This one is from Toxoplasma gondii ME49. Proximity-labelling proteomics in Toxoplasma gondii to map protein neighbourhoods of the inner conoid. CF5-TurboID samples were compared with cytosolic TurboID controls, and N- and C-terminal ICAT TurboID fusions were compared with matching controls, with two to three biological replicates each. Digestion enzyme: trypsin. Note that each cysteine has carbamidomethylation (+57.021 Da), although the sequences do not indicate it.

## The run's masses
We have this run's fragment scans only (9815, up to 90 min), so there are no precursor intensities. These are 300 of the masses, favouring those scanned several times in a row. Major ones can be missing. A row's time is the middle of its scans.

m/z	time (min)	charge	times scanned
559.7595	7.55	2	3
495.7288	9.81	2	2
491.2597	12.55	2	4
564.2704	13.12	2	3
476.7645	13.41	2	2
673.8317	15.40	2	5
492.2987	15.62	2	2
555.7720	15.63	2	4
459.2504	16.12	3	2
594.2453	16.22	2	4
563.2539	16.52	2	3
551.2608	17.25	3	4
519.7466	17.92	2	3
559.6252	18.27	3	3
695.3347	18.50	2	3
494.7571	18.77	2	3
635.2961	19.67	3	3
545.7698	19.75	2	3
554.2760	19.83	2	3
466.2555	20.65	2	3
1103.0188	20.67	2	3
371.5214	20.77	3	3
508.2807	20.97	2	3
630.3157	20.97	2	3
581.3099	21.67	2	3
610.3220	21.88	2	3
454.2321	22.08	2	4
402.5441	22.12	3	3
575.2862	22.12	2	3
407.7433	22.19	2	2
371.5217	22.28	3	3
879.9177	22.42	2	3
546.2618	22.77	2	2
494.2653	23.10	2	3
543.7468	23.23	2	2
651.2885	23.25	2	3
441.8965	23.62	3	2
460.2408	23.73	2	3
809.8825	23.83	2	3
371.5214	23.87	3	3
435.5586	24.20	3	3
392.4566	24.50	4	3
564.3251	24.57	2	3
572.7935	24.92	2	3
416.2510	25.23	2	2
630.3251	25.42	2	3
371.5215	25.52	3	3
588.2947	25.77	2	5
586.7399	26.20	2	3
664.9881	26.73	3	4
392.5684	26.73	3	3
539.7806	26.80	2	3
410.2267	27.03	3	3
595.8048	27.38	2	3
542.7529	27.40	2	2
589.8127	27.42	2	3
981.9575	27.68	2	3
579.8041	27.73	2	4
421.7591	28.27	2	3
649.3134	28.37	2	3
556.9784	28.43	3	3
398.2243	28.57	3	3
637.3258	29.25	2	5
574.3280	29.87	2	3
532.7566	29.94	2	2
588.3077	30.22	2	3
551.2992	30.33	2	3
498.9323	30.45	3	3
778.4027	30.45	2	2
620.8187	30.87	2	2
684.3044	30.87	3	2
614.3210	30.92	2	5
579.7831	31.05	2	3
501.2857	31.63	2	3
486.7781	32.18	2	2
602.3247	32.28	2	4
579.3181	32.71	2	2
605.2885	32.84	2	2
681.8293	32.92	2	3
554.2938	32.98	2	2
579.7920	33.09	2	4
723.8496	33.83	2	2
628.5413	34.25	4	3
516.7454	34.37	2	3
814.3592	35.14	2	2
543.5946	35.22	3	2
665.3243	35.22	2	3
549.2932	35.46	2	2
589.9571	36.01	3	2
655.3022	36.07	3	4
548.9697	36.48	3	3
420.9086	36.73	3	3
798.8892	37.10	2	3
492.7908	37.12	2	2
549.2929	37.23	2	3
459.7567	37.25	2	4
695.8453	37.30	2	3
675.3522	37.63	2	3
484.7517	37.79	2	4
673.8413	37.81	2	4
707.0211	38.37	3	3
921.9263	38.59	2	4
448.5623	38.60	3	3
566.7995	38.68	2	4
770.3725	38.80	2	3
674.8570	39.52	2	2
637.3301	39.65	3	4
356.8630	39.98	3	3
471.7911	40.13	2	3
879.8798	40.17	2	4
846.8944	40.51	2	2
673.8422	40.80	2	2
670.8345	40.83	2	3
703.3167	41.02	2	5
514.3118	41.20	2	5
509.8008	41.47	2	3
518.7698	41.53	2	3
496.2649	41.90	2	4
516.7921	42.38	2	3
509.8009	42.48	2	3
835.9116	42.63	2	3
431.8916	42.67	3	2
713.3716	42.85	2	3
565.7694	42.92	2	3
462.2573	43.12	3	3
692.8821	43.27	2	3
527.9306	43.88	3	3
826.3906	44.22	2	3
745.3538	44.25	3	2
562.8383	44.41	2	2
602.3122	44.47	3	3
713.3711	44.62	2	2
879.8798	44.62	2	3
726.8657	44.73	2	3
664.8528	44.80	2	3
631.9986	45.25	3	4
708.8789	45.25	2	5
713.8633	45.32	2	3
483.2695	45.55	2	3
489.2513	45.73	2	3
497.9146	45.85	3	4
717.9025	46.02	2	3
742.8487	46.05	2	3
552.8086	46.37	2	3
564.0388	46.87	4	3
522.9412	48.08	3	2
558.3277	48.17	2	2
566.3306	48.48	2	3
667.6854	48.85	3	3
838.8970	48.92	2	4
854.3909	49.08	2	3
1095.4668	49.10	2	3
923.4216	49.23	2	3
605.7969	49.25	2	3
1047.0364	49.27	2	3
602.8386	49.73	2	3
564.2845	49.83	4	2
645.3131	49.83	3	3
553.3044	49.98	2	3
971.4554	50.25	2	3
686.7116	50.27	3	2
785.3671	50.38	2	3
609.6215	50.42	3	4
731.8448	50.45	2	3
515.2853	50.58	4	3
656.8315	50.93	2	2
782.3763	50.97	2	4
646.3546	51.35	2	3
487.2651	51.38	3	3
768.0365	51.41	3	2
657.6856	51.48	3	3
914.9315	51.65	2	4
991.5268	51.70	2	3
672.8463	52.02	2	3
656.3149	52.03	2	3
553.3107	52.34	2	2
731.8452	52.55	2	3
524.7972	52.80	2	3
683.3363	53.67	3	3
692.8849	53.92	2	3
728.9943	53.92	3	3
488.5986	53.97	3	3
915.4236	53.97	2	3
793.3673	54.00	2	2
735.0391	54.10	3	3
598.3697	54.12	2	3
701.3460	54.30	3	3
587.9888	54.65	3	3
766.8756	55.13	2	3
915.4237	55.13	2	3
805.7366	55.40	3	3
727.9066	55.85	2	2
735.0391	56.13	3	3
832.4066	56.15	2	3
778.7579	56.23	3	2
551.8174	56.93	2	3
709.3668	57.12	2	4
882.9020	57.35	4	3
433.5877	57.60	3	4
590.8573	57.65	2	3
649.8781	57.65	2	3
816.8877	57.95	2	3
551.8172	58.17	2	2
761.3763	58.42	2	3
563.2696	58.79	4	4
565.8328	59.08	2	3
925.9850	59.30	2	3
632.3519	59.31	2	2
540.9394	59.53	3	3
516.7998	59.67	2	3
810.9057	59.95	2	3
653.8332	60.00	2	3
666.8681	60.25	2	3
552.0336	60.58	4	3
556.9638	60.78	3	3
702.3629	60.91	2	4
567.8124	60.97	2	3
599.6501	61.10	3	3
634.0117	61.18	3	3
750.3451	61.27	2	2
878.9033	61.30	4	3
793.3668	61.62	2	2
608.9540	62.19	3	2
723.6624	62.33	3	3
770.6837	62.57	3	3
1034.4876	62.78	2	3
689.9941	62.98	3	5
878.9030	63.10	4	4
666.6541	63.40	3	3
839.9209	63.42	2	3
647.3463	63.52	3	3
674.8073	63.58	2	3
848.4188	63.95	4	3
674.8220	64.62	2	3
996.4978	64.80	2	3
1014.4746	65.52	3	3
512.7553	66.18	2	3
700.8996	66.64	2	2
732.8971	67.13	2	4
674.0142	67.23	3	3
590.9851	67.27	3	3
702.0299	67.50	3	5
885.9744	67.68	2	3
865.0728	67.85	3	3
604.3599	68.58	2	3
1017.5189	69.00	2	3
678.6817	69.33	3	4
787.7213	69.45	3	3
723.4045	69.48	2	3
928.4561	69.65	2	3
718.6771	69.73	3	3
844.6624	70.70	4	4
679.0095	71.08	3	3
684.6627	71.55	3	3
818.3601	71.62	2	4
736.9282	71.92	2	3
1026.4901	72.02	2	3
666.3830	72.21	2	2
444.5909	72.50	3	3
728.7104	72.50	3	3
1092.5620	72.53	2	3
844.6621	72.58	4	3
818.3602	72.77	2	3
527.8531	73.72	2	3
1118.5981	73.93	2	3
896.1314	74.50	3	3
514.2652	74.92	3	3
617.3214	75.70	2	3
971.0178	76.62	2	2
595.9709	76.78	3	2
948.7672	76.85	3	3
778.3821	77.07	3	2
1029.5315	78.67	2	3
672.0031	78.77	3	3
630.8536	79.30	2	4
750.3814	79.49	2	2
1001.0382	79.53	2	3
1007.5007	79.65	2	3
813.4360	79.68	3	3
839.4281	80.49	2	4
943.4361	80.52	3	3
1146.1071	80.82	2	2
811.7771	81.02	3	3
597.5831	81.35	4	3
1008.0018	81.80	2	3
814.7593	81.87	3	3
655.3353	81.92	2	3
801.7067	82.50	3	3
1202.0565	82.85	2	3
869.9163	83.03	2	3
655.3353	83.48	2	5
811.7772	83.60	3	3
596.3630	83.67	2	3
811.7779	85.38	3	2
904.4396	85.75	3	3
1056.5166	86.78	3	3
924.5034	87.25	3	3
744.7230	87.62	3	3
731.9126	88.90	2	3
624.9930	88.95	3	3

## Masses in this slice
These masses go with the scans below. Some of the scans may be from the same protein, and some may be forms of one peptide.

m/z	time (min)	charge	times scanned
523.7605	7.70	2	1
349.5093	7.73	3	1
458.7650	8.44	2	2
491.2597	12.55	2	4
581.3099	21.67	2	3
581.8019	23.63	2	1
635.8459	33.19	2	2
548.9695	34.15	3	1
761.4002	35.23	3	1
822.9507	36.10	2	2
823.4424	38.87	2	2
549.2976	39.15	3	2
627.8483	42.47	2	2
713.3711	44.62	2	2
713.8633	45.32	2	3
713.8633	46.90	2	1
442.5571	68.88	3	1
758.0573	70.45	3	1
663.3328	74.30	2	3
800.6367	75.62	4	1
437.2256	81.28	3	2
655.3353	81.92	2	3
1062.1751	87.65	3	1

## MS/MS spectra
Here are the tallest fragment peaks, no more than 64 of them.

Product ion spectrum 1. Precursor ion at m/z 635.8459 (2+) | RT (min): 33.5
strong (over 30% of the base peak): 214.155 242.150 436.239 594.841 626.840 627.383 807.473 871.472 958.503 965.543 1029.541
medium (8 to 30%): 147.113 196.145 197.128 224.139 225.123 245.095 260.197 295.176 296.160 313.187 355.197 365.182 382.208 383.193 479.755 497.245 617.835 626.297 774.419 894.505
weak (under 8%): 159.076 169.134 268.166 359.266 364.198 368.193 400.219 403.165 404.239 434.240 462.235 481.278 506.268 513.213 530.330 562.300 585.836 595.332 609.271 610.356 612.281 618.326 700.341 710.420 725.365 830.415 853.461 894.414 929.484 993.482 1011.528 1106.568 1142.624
First choice: QIASPM(ox)PGNVLK
Chance of being right: 99%
What each peak is: y8 (871.472), p-H2O(2+) (626.840), y10 (1029.541), y6 (627.383), a2 (214.155), y8(2+) (436.239), y9 (958.503), y10-CH4SO (965.543), b2 (242.150), y8-CH4SO (807.473), y9(2+) (479.755), b3-NH3 (296.160), b2-H2O (224.139), internal-PM(ox) (245.095), y9-CH4SO (894.505), b3 (313.187), b4-NH3 (383.193), b4-H2O (382.208), y1 (147.113), b3-H2O (295.176), y7 (774.419), b6-H2O (626.297), y2 (260.197), b2-NH3 (225.123), b10-H2O (993.482), b4 (400.219), b11-H2O (1106.568), internal-AS (159.076), internal-PM(ox)PGNV (612.281), y10-H2O(2+) (506.268), y8-CH4SO(2+) (404.239), internal-PGNV (368.193), y10-H2O (1011.528), internal-PGNVL (481.278), y3 (359.266), internal-ASPM(ox) (403.165), y11 (1142.624), y7-CH4SO (710.420), y5 (530.330), b9-H2O (894.414), y6-NH3 (610.356), internal-PM(ox)PGN (513.213)

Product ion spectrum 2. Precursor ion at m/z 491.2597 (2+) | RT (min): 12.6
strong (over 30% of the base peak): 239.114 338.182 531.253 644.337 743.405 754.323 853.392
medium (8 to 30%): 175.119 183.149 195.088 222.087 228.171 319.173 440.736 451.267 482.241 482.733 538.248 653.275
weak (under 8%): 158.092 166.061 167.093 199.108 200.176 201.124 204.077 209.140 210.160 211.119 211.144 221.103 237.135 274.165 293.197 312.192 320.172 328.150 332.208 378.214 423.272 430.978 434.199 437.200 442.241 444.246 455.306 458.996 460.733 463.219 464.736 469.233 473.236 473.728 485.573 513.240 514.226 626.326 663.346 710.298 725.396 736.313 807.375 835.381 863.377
First choice: THVLPDGSR
Chance of being right: 99%
What each peak is: y7 (743.405), b2 (239.114), y6 (644.337), b3 (338.182), y5 (531.253), y3 (319.173), y8(2+) (440.736), b4 (451.267), internal-LP-CO (183.149), y1 (175.119), a2 (211.119), y4 (434.199), y5-NH3 (514.226), internal-LP (211.144), internal-HV (237.135), b3-H2O (320.172), a4 (423.272), internal-HV-CO (209.140), b2-H2O (221.103), y6-H2O (626.326), b6 (663.346), y5-H2O (513.240), y1-NH3 (158.092), y7-H2O (725.396)

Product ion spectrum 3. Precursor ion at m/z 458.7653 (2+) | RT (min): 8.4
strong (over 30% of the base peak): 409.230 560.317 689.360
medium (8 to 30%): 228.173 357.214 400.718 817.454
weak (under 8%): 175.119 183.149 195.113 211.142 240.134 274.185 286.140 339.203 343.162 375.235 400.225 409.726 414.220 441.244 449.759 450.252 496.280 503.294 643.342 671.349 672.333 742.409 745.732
First choice: VKEGQTVR
Chance of being right: 99%
What each peak is: y6 (689.360), y7(2+) (409.230), y5 (560.317), b2 (228.173), y7 (817.454), b3 (357.214), y7-NH3(2+) (400.718), y6-H2O (671.349), p-H2O(2+) (449.759), p-NH3(2+) (450.252), y1 (175.119), y3 (375.235), y4 (503.294), b2-NH3 (211.142), b3-H2O (339.203), y6-NH3 (672.333), y2 (274.185), b7 (742.409), y7-H2O(2+) (400.225), b6 (643.342)

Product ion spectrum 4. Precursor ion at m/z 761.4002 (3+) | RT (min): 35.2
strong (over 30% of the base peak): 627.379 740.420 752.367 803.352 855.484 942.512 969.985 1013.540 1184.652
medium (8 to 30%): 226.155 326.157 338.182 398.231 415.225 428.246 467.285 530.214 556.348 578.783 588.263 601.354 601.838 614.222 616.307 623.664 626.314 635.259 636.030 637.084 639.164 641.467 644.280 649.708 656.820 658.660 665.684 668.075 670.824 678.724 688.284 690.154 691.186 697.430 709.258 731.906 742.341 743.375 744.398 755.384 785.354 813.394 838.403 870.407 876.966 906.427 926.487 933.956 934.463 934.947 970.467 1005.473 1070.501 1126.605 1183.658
First choice: NTKADASDPKQIASPMPGNVLK
Chance of being right: 90%
What each peak is: y14(2+) (740.420), b8 (803.352), y9 (942.512), y10 (1013.540), y8 (855.484), y19(2+) (969.985), y6 (627.379), b11(2+) (578.783), b4 (415.225), p-H2O(3+) (755.384), b8-H2O (785.354), y14-NH3(2+) (731.906), internal-PK (226.155), y17(2+) (876.966), y8(2+) (428.246), b12-H2O(2+) (626.314)

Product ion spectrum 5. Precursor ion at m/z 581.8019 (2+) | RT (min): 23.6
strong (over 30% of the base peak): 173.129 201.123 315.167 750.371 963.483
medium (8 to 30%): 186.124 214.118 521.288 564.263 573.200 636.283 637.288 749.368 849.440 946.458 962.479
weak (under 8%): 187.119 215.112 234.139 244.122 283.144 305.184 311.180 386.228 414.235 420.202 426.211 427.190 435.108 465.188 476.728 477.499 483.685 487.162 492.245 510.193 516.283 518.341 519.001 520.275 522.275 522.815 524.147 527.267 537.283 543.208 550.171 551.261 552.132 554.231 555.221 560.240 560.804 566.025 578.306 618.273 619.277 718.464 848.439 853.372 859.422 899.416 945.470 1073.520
First choice: TVNVIDTN(deam)ASK
Chance of being right: 90%
What each peak is: a2 (173.129), b2 (201.123), b3 (315.167), y7 (749.368), y9 (962.479), y6 (636.283), y3 (305.184), y10-H2O(2+) (522.275), y8 (848.439), b4 (414.235), y6-H2O (618.273)

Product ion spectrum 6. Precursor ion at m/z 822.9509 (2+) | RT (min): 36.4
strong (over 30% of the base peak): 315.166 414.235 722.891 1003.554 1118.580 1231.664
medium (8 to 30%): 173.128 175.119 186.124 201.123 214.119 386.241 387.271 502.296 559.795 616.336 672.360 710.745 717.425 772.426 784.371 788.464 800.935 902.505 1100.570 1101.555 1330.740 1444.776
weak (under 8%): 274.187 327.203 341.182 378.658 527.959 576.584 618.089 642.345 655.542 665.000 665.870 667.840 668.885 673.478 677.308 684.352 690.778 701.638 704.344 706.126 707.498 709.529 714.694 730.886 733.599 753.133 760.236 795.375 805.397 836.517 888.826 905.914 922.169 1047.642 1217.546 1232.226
Relative to scan 5, the neutral mass is about 482.30 Da heavier. The peaks in common include scan 5's b2, b3 and b4. Moved by the same mass: scan 5's y6 to 1118.580 (y10 here), y7 to 1231.664 (y11 here), y8 to 1330.740 (y12 here), y9 to 1444.776 (y13 here).
First choice: TVNVIDTNASKDIVR
Chance of being right: 99%
What each peak is: y10 (1118.580), y11 (1231.664), y13(2+) (722.891), b3 (315.166), y9 (1003.554), b4 (414.235), internal-VN-CO (186.124), a2 (173.128), y11(2+) (616.336), b2 (201.123), internal-VN (214.119), y13 (1444.776), y4 (502.296), y1 (175.119), y6 (717.425), y12 (1330.740), a4 (386.241), y3 (387.271), y14(2+) (772.426), y10(2+) (559.795), y10-H2O (1100.570), y7 (788.464), y8 (902.505), y10-NH3 (1101.555), y12(2+) (665.870), internal-NVI (327.203), b6 (642.345), y2 (274.187)

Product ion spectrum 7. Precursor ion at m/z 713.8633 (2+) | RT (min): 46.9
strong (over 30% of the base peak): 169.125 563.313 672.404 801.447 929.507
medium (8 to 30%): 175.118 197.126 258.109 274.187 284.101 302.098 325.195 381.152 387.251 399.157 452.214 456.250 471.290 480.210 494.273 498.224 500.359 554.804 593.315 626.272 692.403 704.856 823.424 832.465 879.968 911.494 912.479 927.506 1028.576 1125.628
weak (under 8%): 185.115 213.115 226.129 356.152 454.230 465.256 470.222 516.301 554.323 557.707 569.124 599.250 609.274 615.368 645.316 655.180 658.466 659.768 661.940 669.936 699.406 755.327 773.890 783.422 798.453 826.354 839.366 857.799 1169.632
First choice: EGDPVQQ(deam)GDLLVR
Chance of being right: 99%
What each peak is: y10(2+) (563.313), y8 (929.507), y7 (801.447), y6 (672.404), y1 (175.118), y10 (1125.628), p-H2O(2+) (704.856), internal-PV (197.126), y8-NH3 (912.479), b5 (498.224), y9 (1028.576), y4 (500.359), y10-NH3(2+) (554.804), y8-H2O (911.494), b5-H2O (480.210), b3 (302.098), b6 (626.272), y8-H2O(2+) (456.250), b4 (399.157), y2 (274.187), internal-QQ(deam) (258.109), b7 (755.327), y8(2+) (465.256), a5 (470.222), internal-PVQQ(deam) (454.230)

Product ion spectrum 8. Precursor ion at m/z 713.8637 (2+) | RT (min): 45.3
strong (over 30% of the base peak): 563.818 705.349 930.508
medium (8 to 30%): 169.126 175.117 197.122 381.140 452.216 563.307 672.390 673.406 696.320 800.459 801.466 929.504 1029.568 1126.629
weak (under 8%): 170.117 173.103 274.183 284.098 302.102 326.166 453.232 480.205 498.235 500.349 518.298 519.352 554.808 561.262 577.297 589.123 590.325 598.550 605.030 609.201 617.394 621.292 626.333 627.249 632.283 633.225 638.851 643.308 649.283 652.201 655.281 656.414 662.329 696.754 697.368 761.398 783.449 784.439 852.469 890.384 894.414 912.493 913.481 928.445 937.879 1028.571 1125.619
The same precursor as scan 7, but 2 min earlier. A modification may sit on another residue here, which would move the fragments between the two sites. Shared peaks include that scan's y1, y2, y4, y6, y8, y9, y10 and y10(2+).
First choice: EGDPVQ(deam)QGDLLVR
Chance of being right: 99%
What each peak is: p-NH3(2+) (705.349), y6 (672.390), y8 (929.504), y10(2+) (563.307), y7 (800.459), y1 (175.117), b4-H2O (381.140), b5-H2O (480.205), internal-PVQ(deam) (326.166), y8-NH3 (912.493), y2 (274.183), b3 (302.102), b6 (627.249), y10-NH3(2+) (554.808), y10 (1125.619), y9 (1028.571), y7-NH3 (783.449), y4 (500.349)

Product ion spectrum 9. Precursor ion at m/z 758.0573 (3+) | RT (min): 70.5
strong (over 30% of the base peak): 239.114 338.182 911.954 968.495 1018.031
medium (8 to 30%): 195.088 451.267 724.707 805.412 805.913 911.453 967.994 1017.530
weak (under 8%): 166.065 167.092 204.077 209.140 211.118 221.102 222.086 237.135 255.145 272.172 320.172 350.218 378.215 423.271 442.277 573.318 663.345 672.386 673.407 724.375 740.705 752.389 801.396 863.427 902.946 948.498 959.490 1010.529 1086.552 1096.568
Against scan 2, this peptide measures about 1290.65 Da heavier. The peaks in common include that scan's b2, b3, b4 and b6.
First choice: THVLPDGSRDVFFEVMGLPR
Chance of being right: 90%
What each peak is: b2 (239.114), b3 (338.182), y18(2+) (1017.530), y16(2+) (911.453), y17(2+) (967.994), b4 (451.267), y14(2+) (805.412), a2 (211.118), p-NH3(3+) (752.389), y5 (573.318), y6 (672.386), b3-H2O (320.172), y4 (442.277), y2-NH3 (255.145), y12-H2O(2+) (724.375), y2 (272.172), b6 (663.345), y16-NH3(2+) (902.946), b2-H2O (221.102), y8 (948.498), a4 (423.271), internal-HVL (350.218)

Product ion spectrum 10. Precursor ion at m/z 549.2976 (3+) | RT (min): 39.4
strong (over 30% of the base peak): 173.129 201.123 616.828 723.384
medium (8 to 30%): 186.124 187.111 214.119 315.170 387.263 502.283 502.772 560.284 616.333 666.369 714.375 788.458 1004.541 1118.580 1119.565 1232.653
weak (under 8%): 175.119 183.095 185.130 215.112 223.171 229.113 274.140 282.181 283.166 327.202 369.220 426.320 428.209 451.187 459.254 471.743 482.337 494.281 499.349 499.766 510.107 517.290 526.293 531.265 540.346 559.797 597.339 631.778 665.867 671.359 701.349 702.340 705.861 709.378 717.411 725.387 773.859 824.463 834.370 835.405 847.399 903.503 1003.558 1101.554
Compared with scan 6, the neutral mass is about 0.98 Da heavier. Shared peaks include scan 6's b2, b3, y1 and y7. Moved by the same mass, divided by the ion's charge: scan 6's y8 to 903.503, y9 to 1004.541, y10 to 1119.565, y10(2+) to 560.284, y11 to 1232.653.
First choice: TVNVIDTN(deam)ASKDIVR
Chance of being right: 98%
What each peak is: y13(2+) (723.384), a2 (173.129), y11(2+) (616.828), b2 (201.123), internal-VN (214.119), y12(2+) (666.369), y10 (1119.565), y10(2+) (560.284), internal-VN-CO (186.124), y9(2+) (502.772), b3 (315.170), y9 (1004.541), y13-H2O(2+) (714.375), y7 (788.458), y11 (1232.653), y1 (175.119), b7-H2O (725.387), y8 (903.503), y10-H2O (1101.554), internal-NVI (327.202)

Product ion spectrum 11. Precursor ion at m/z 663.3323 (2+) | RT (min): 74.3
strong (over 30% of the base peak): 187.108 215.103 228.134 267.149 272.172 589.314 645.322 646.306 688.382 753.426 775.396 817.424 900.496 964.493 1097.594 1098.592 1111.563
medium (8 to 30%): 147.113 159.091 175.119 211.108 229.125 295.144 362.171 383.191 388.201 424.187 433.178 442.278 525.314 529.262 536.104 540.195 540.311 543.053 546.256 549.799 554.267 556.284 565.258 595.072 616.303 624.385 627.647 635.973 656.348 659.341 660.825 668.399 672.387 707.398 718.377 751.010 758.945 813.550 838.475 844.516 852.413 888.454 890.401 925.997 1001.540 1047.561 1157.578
First choice: DVFFEVM(ox)GLPR
Chance of being right: 99%
What each peak is: y2 (272.172), y8 (964.493), y7 (817.424), a2 (187.108), b2 (215.103), y5 (589.314), y6 (688.382), y9 (1111.563), y8-CH4SO (900.496), y7-CH4SO (753.426), y4 (442.278), internal-FFE (424.187), y5-CH4SO (525.314), b3 (362.171), y9-CH4SO (1047.561), y9(2+) (556.284), y1 (175.119), y6-CH4SO (624.385), internal-EVM(ox)G (433.178)

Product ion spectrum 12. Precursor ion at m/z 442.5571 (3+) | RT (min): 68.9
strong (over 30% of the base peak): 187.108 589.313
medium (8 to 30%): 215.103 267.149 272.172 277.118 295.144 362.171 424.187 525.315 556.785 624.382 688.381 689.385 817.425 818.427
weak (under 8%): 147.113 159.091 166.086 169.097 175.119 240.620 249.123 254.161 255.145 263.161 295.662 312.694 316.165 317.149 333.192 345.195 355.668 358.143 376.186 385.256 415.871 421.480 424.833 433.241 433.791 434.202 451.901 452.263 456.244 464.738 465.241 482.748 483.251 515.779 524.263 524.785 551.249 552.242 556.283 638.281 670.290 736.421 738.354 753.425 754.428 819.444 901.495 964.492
The same neutral mass as scan 11, at another charge, but 5 min earlier. The peaks in common include that scan's b3, y1, y2, y5, y6, y7, y8 and y9(2+).
First choice: DVFFEVM(ox)GLPR
Chance of being right: 99%
What each peak is: a2 (187.108), y5 (589.313), y2 (272.172), internal-FF-CO (267.149), internal-FF (295.144), b2 (215.103), y7 (817.425), internal-FFE (424.187), y6 (688.381), internal-FE (277.118), y6-CH4SO (624.382), b3 (362.171), y5-CH4SO (525.315), y1 (175.119), y7-CH4SO (753.425), y2-NH3 (255.145), b5 (638.281), internal-FEV (376.186), y8 (964.492), y9(2+) (556.283), y8(2+) (482.748), internal-FE-CO (249.123), y2-H2O (254.161), y3 (385.256)

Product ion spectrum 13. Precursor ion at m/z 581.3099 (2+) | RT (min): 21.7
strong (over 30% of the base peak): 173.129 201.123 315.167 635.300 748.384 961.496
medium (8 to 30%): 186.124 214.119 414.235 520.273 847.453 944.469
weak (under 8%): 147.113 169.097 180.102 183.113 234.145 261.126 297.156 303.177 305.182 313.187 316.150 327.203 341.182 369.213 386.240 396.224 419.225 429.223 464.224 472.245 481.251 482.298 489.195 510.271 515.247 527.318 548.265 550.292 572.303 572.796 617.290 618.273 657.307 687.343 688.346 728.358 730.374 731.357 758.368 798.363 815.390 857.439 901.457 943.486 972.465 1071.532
Relative to scan 5, the neutral mass is about 0.98 Da lighter. Recurring here: that scan's b2, b3, b4 and y3. Moved by the same mass: scan 5's y6 to 635.300, y7 to 748.384, y8 to 847.453, y9 to 961.496.
First choice: TVNVIDTNASK
Chance of being right: 99%
What each peak is: y9 (961.496), a2 (173.129), y7 (748.384), b2 (201.123), y6 (635.300), b3 (315.167), y8 (847.453), internal-VN-CO (186.124), internal-VN (214.119), y5 (520.273), b4 (414.235), y9-NH3 (944.469), a4 (386.240), b8 (857.439), y4 (419.225), y3 (305.182), y2 (234.145), y6-H2O (617.290), internal-NVI (327.203), y9-H2O (943.486), y7-H2O (730.374), y9(2+) (481.251), y1 (147.113), b3-H2O (297.156), p-NH3(2+) (572.796), y7-NH3 (731.357), p-H2O(2+) (572.303), b4-H2O (396.224), y6-NH3 (618.273), b5 (527.318), internal-VNV (313.187), y9-H2O(2+) (472.245), b2-H2O (183.113)

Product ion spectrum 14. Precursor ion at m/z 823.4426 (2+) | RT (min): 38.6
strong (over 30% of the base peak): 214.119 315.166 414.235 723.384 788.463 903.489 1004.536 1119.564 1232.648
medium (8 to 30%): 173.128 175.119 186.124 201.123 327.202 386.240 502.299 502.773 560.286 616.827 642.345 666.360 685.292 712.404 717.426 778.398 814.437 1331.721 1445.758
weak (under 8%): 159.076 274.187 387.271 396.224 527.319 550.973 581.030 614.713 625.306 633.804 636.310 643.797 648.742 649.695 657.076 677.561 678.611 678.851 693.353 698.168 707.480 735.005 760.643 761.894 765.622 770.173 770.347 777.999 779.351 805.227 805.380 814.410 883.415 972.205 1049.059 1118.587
The same neutral mass as scan 10, in a different charge state. The peaks in common include that scan's y9, y9(2+), y10, y10(2+), y11, y11(2+), y12(2+) and y13(2+).
First choice: TVNVIDTN(deam)ASKDIVR
Chance of being right: 99%
What each peak is: y10 (1119.564), y11 (1232.648), b3 (315.166), y13(2+) (723.384), b4 (414.235), y9 (1004.536), y8 (903.489), y7 (788.463), internal-VN (214.119), internal-VN-CO (186.124), y11(2+) (616.827), p-H2O(2+) (814.437), b2 (201.123), a4 (386.240), y1 (175.119), y4 (502.299), y6 (717.426), a2 (173.128), y13 (1445.758), y9(2+) (502.773), b6 (642.345), y12(2+) (666.360), y10(2+) (560.286), internal-NVI (327.202), y12 (1331.721), b5 (527.319), b4-H2O (396.224), y3 (387.271), y2 (274.187), internal-AS (159.076)

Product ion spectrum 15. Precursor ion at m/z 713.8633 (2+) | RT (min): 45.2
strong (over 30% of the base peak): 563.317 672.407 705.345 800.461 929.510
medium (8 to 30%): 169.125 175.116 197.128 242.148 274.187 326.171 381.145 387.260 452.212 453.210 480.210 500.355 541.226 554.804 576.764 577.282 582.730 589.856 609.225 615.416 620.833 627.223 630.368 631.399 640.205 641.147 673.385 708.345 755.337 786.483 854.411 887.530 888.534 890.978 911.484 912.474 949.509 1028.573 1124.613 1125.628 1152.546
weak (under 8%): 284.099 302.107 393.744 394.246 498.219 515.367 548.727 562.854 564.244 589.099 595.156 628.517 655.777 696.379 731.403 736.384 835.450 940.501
Same precursor as scan 7, but 2 min earlier. A modification may sit on another residue here, which would move the fragments between the two sites. Recurring here: scan 7's y1, y2, y4, y6, y8, y9, y10 and y10(2+).
First choice: EGDPVQ(deam)QGDLLVR
Chance of being right: 98%
What each peak is: y10(2+) (563.317), y8 (929.510), y6 (672.407), y7 (800.461), p-NH3(2+) (705.345), y10 (1125.628), y1 (175.116), internal-PVQ(deam) (326.171), y9 (1028.573), y11(2+) (620.833), internal-PV (197.128), b4-H2O (381.145), b5-H2O (480.210), y8-H2O (911.484), y4 (500.355), y10-NH3(2+) (554.804), y2 (274.187), y8-NH3 (912.474), b5 (498.219)

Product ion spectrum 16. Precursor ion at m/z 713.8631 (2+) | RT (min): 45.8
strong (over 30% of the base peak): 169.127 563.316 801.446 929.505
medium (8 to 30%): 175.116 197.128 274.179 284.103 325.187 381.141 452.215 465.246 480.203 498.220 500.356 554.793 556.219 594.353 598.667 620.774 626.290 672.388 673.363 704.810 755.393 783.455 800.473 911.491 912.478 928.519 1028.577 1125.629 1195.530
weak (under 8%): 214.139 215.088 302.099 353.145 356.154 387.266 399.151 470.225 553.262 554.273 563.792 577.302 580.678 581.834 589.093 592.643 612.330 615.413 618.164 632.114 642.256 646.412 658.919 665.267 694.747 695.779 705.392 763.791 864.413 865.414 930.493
Same precursor as scan 7. Shared peaks include scan 7's b5, y1, y4, y7, y8, y9, y10 and y10(2+).
First choice: EGDPVQQ(deam)GDLLVR
Chance of being right: 95%
What each peak is: y10(2+) (563.316), y7 (801.446), y8 (929.505), y8-NH3 (912.478), b4-H2O (381.141), y9 (1028.577), y10 (1125.629), y1 (175.116), b5 (498.220), b5-H2O (480.203), internal-PV (197.128), y4 (500.356), y8-H2O (911.491), internal-PVQ (325.187), b3 (302.099), b4 (399.151), a5 (470.225)

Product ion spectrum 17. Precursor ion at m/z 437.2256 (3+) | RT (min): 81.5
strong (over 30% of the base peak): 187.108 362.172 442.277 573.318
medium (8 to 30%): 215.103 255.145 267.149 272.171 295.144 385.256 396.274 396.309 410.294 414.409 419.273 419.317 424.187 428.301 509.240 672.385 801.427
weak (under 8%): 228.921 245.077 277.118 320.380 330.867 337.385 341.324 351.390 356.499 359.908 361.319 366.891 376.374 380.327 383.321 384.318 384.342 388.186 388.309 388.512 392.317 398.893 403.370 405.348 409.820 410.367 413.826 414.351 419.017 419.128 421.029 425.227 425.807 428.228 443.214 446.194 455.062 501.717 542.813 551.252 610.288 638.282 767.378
Against scan 12, the neutral mass is about 15.99 Da lighter. The peaks in common include scan 12's b2, b3, b5, y2 and y3. Moved by the same mass: that scan's y5 to 573.318, y6 to 672.385, y7 to 801.427.
First choice: DVFFEVMGLPR
Chance of being right: 99%
What each peak is: y4 (442.277), y5 (573.318), a2 (187.108), b3 (362.172), y2-NH3 (255.145), internal-FF-CO (267.149), y2 (272.171), y7 (801.427), b2 (215.103), y6 (672.385), y3 (385.256), internal-FF (295.144), b4 (509.240), internal-FFE (424.187), b5 (638.282), a5 (610.288), internal-FE (277.118)

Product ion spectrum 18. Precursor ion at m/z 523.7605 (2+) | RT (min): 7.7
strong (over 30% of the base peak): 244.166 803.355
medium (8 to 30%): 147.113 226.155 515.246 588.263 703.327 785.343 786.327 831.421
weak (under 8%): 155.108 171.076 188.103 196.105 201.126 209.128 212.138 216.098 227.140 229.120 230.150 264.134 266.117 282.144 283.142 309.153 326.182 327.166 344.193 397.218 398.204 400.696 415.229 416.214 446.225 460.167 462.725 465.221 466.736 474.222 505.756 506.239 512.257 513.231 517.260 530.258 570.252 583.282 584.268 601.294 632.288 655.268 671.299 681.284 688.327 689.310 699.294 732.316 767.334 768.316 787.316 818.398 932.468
First choice: NTKADASDPK
Chance of being right: 99%
What each peak is: y2 (244.166), b8 (803.355), y7 (703.327), y2-H2O (226.155), y8 (831.421), b8-H2O (785.343), p-NH3(2+) (515.246), b8-NH3 (786.327), y1 (147.113), b4 (415.229), a2 (188.103), b5 (530.258), y6 (632.288), b2 (216.098), y8(2+) (416.214), y5 (517.260), b6 (601.294), y9(2+) (466.736), b3-H2O (326.182), b3 (344.193), b4-H2O (397.218), b3-NH3 (327.166), internal-TK (230.150), b5-NH3 (513.231), b7-NH3 (671.299), b7 (688.327), y2-NH3 (227.140), b4-NH3 (398.204), y9 (932.468), b6-H2O (583.282), internal-TK-H2O (212.138), b6-NH3 (584.268), y4 (446.225)

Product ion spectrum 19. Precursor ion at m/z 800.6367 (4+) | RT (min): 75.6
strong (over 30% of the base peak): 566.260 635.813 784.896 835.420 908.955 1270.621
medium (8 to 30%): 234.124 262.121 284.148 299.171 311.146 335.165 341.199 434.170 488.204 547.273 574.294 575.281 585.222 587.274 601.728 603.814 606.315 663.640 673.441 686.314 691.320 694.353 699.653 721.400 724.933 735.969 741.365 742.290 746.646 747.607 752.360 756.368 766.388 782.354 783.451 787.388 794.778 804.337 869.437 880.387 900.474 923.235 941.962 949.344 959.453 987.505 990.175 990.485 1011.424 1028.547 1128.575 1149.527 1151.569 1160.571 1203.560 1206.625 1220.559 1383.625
First choice: NFGDVSM(ox)LPTAAYFTGLQPGESITVHM(ox)AGR
Chance of being right: 90%
What each peak is: y12(2+) (635.813), y12 (1270.621), y16(2+) (835.420), y15(2+) (784.896), y17(2+) (908.955), b12 (1220.559), a2 (234.124), b8 (880.387), y18(2+) (990.485), b2 (262.121), y12-CH4SO(2+) (603.814), b13 (1383.625), y22-H2O(2+) (1151.569), y7 (787.388), y22(2+) (1160.571), y22-CH4SO(2+) (1128.575), y5 (587.274), y8 (900.474), b11 (1149.527), y12-CH4SO (1206.625), y9 (987.505), b4 (434.170), internal-GLQ (299.171)

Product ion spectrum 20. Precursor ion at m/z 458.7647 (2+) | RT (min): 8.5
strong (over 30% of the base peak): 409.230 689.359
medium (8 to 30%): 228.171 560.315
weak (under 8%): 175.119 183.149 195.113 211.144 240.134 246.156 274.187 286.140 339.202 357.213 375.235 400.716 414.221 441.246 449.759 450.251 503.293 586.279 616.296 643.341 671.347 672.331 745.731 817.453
The same precursor as scan 3 and at about the same time. The peaks in common include scan 3's y1, y2, y3, y4, y5, y6, y7 and y7(2+).
First choice: VKEGQTVR
Chance of being right: 99%
What each peak is: y6 (689.359), y7(2+) (409.230), y5 (560.315), b2 (228.171), y7-NH3(2+) (400.716), p-H2O(2+) (449.759), y7 (817.453), b3 (357.213), y6-H2O (671.347), y1 (175.119), p-NH3(2+) (450.251), y3 (375.235), y4 (503.293), b2-NH3 (211.144), b3-H2O (339.202), y6-NH3 (672.331), y2 (274.187), b6 (643.341)

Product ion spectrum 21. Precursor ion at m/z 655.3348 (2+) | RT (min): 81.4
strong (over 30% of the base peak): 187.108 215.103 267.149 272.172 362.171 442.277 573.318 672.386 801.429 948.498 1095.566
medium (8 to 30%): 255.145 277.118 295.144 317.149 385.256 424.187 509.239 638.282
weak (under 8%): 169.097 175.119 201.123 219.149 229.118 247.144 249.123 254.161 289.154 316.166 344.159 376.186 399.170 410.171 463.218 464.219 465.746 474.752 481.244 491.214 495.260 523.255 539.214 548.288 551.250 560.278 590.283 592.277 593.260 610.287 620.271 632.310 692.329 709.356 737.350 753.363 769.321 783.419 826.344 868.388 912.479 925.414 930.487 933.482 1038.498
The same neutral mass as scan 17, in a different charge state and at about the same time. Recurring here: that scan's b4, b5, y2, y3, y4, y5, y6 and y7.
First choice: DVFFEVMGLPR
Chance of being right: 99%
What each peak is: y8 (948.498), y7 (801.429), y6 (672.386), y9 (1095.566), y5 (573.318), a2 (187.108), y4 (442.277), b2 (215.103), y2 (272.172), b3 (362.171), internal-FF-CO (267.149), internal-FF (295.144), internal-FFE (424.187), b5 (638.282), internal-FE (277.118), y2-NH3 (255.145), y3 (385.256), b4 (509.239), internal-VFFE (523.255), y7-H2O (783.419), y1 (175.119), b6 (737.350), internal-FEV (376.186), b9 (1038.498), internal-FE-CO (249.123), a5 (610.287), a4 (481.244), internal-VF (247.144), b8 (925.414), internal-EV (229.118), y8-H2O (930.487), internal-EV-CO (201.123), y9(2+) (548.288), y8(2+) (474.752), b5-H2O (620.271), b3-H2O (344.159), internal-VF-CO (219.149), y2-H2O (254.161), b7 (868.388), y8-H2O(2+) (465.746), a6 (709.356)

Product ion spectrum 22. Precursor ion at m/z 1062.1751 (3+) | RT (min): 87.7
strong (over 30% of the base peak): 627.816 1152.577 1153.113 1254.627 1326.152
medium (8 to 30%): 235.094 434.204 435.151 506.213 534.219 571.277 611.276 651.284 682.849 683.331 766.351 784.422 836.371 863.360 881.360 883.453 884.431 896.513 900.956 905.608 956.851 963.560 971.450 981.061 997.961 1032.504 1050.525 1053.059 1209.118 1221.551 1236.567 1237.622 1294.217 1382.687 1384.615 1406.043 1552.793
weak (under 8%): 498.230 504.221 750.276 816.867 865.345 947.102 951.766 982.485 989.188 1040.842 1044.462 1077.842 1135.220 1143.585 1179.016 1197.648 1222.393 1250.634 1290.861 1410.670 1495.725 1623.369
First choice: N(deam)FGDVSM(ox)LPTAAYFTGLQPGESITVHMAGR
Chance of being right: 90%
What each peak is: y22(2+) (1152.577), y12 (1254.627), y25(2+) (1326.152), y12(2+) (627.816), y23(2+) (1209.118), y13 (1382.687), b4 (435.151), b12 (1221.551), b13 (1384.615), y5 (571.277), y17(2+) (900.956), b5 (534.219), y15 (1552.793), y13-NH3(2+) (683.331), b8-H2O (863.360), y18(2+) (982.485), b7-H2O (750.276), p-CH4SO(3+) (1040.842)

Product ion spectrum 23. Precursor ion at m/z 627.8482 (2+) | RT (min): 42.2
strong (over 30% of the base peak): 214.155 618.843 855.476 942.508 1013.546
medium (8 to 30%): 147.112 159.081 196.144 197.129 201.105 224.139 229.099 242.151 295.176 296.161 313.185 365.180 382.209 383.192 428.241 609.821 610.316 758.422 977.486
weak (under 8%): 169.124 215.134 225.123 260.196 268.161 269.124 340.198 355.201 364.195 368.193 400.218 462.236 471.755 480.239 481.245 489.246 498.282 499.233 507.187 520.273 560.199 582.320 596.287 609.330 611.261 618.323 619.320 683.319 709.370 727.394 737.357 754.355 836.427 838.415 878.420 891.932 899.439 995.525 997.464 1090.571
Against scan 1, the neutral mass is about 16.00 Da lighter. Recurring here: that scan's b2, b3, b4, y1 and y2. Shifted by that mass, divided by the ion's charge: that scan's y7 to 758.422, y8 to 855.476, y8(2+) to 428.241, y9 to 942.508, y9(2+) to 471.755.
First choice: QIASPMPGNVLK
Chance of being right: 99%
What each peak is: y8 (855.476), p-H2O(2+) (618.843), y10 (1013.546), a2 (214.155), y9 (942.508), b2 (242.151), b2-H2O (224.139), b3-NH3 (296.161), y8(2+) (428.241), b3 (313.185), b3-H2O (295.176), b4-NH3 (383.192), b10-H2O (977.486), y7 (758.422), b4-H2O (382.209), y1 (147.112), internal-PM-CO (201.105), internal-PM (229.099), b4 (400.218), b2-NH3 (225.123), y9(2+) (471.755), y2 (260.196), internal-PGNV (368.193), b9-H2O (878.420), b11-H2O (1090.571), internal-PMPGNV (596.287), y10-H2O (995.525), b5-NH3 (480.239), internal-PGN (269.124)

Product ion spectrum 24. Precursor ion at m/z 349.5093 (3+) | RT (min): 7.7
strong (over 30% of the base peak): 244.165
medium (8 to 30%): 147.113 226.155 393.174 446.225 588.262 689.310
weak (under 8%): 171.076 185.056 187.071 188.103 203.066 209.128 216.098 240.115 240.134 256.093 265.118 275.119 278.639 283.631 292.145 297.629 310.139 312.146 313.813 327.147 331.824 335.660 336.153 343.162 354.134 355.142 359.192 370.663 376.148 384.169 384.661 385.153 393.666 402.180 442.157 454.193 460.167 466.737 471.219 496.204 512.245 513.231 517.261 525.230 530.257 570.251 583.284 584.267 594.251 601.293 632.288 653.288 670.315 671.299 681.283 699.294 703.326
The same neutral mass as scan 18, at another charge and at about the same time. Shared peaks include scan 18's b6, y1, y2, y4, y5, y6, y7 and y9(2+).
First choice: NTKADASDPK
Chance of being right: 99%
What each peak is: y2 (244.165), y1 (147.113), y2-H2O (226.155), y4 (446.225), b8-H2O(2+) (393.174), internal-SD (203.066), y7 (703.326), b8-NH3(2+) (393.666), y9(2+) (466.737), y5 (517.261), b6-H2O(2+) (292.145), b7-NH3 (671.299), y3 (359.192), b2 (216.098), b5-NH3 (513.231), b6 (601.293), b5 (530.257), b7-H2O (670.315), b6-H2O (583.284), internal-AD (187.071), internal-SD-H2O (185.056), b6-NH3 (584.267), a2 (188.103), b8(2+) (402.180), b7-NH3(2+) (336.153), y7-H2O(2+) (343.162), y6 (632.288), b5-H2O (512.245), b7-H2O(2+) (335.660)

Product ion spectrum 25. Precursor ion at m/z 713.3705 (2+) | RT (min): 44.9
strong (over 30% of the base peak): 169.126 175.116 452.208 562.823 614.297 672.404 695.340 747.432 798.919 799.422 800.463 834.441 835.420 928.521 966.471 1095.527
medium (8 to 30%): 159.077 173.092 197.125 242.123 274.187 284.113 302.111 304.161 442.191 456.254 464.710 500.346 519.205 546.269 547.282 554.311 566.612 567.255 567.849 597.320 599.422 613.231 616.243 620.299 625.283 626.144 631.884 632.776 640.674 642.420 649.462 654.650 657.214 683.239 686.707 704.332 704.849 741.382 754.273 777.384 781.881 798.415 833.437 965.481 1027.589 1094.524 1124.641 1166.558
Relative to scan 16, the neutral mass is about 0.99 Da lighter. The peaks in common include that scan's y1. Shifted by that mass, divided by the ion's charge: that scan's y7 to 800.463, y8 to 928.521, y9 to 1027.589, y10 to 1124.641, y10(2+) to 562.823.
First choice: EGDPVQQGDLLVR
Chance of being right: 99%
What each peak is: y10(2+) (562.823), y8 (928.521), y7 (800.463), y6 (672.404), y1 (175.116), y10-NH3(2+) (554.311), y10 (1124.641), y2 (274.187), y8-NH3(2+) (456.254), y9 (1027.589), a2 (159.077)

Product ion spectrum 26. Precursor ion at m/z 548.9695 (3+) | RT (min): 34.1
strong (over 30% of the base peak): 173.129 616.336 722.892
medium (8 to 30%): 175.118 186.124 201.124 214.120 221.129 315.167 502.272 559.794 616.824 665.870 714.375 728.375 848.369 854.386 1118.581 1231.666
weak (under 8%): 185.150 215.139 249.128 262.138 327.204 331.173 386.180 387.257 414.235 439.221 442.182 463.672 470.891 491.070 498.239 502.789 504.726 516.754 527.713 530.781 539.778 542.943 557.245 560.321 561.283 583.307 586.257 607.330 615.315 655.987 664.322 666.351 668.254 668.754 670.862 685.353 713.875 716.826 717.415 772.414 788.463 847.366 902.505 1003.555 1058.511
Same neutral mass as scan 6, at another charge, but 2 min earlier. Shared peaks include that scan's y8, y9, y10, y10(2+), y11, y11(2+), y12(2+) and y13(2+).
First choice: TVNVIDTNASKDIVR
Chance of being right: 99%
What each peak is: y13(2+) (722.892), a2 (173.129), y11(2+) (616.336), b2 (201.124), y10(2+) (559.794), y12(2+) (665.870), internal-VN-CO (186.124), y10 (1118.581), internal-VN (214.120), y11 (1231.666), y13-NH3(2+) (714.375), b3 (315.167), y1 (175.118), y9 (1003.555), y7 (788.463), y8 (902.505), b4 (414.235), internal-NVI (327.204), y11-H2O(2+) (607.330)

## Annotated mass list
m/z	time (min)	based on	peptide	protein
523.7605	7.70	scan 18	NTKADASDPK	pyruvate carboxylase (S8F846)
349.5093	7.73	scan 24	NTKADASDPK	pyruvate carboxylase (S8F846)
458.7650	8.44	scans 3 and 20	VKEGQTVR	pyruvate carboxylase (S8F846)
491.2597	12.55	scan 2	THVLPDGSR	pyruvate carboxylase (S8F846)
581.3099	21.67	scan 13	TVNVIDTNASK	pyruvate carboxylase (S8F846)
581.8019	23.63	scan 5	TVNVIDTN(deam)ASK	pyruvate carboxylase (S8F846)
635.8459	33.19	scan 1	QIASPM(ox)PGNVLK	pyruvate carboxylase (S8F846)
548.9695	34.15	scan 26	TVNVIDTNASKDIVR	pyruvate carboxylase (S8F846)
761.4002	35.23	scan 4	NTKADASDPKQIASPMPGNVLK	pyruvate carboxylase (S8F846)
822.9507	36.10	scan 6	TVNVIDTNASKDIVR	pyruvate carboxylase (S8F846)
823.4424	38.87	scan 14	TVNVIDTN(deam)ASKDIVR	pyruvate carboxylase (S8F846)
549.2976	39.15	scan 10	TVNVIDTN(deam)ASKDIVR	pyruvate carboxylase (S8F846)
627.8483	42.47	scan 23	QIASPMPGNVLK	pyruvate carboxylase (S8F846)
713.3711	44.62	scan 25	EGDPVQQGDLLVR	pyruvate carboxylase (S8F846)
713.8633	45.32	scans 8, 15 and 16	EGDPVQ(deam)QGDLLVR	pyruvate carboxylase (S8F846)
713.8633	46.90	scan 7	EGDPVQQ(deam)GDLLVR	pyruvate carboxylase (S8F846)
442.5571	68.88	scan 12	DVFFEVM(ox)GLPR	pyruvate carboxylase (S8F846)
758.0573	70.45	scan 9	THVLPDGSRDVFFEVMGLPR	pyruvate carboxylase (S8F846)
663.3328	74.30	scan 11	DVFFEVM(ox)GLPR	pyruvate carboxylase (S8F846)
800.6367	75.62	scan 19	NFGDVSM(ox)LPTAAYFTGLQPGESITVHM(ox)AGR	pyruvate carboxylase (S8F846)
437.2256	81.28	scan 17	DVFFEVMGLPR	pyruvate carboxylase (S8F846)
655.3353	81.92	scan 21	DVFFEVMGLPR	pyruvate carboxylase (S8F846)
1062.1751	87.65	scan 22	N(deam)FGDVSM(ox)LPTAAYFTGLQPGESITVHMAGR	pyruvate carboxylase (S8F846)

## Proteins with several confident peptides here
- Scans 1, 2, 3, 4, 5, 6, 7, 8, 9, 10, 11, 12, 13, 14, 15, 16, 17, 18, 19, 20, 21, 22, 23, 24, 25 and 26: 11 peptides of pyruvate carboxylase (TGME49_284190, S8F846). These scans cover residues 1240-1269, 1279-1335, 1338-1345 and 1377-1389 of its 1391 residues.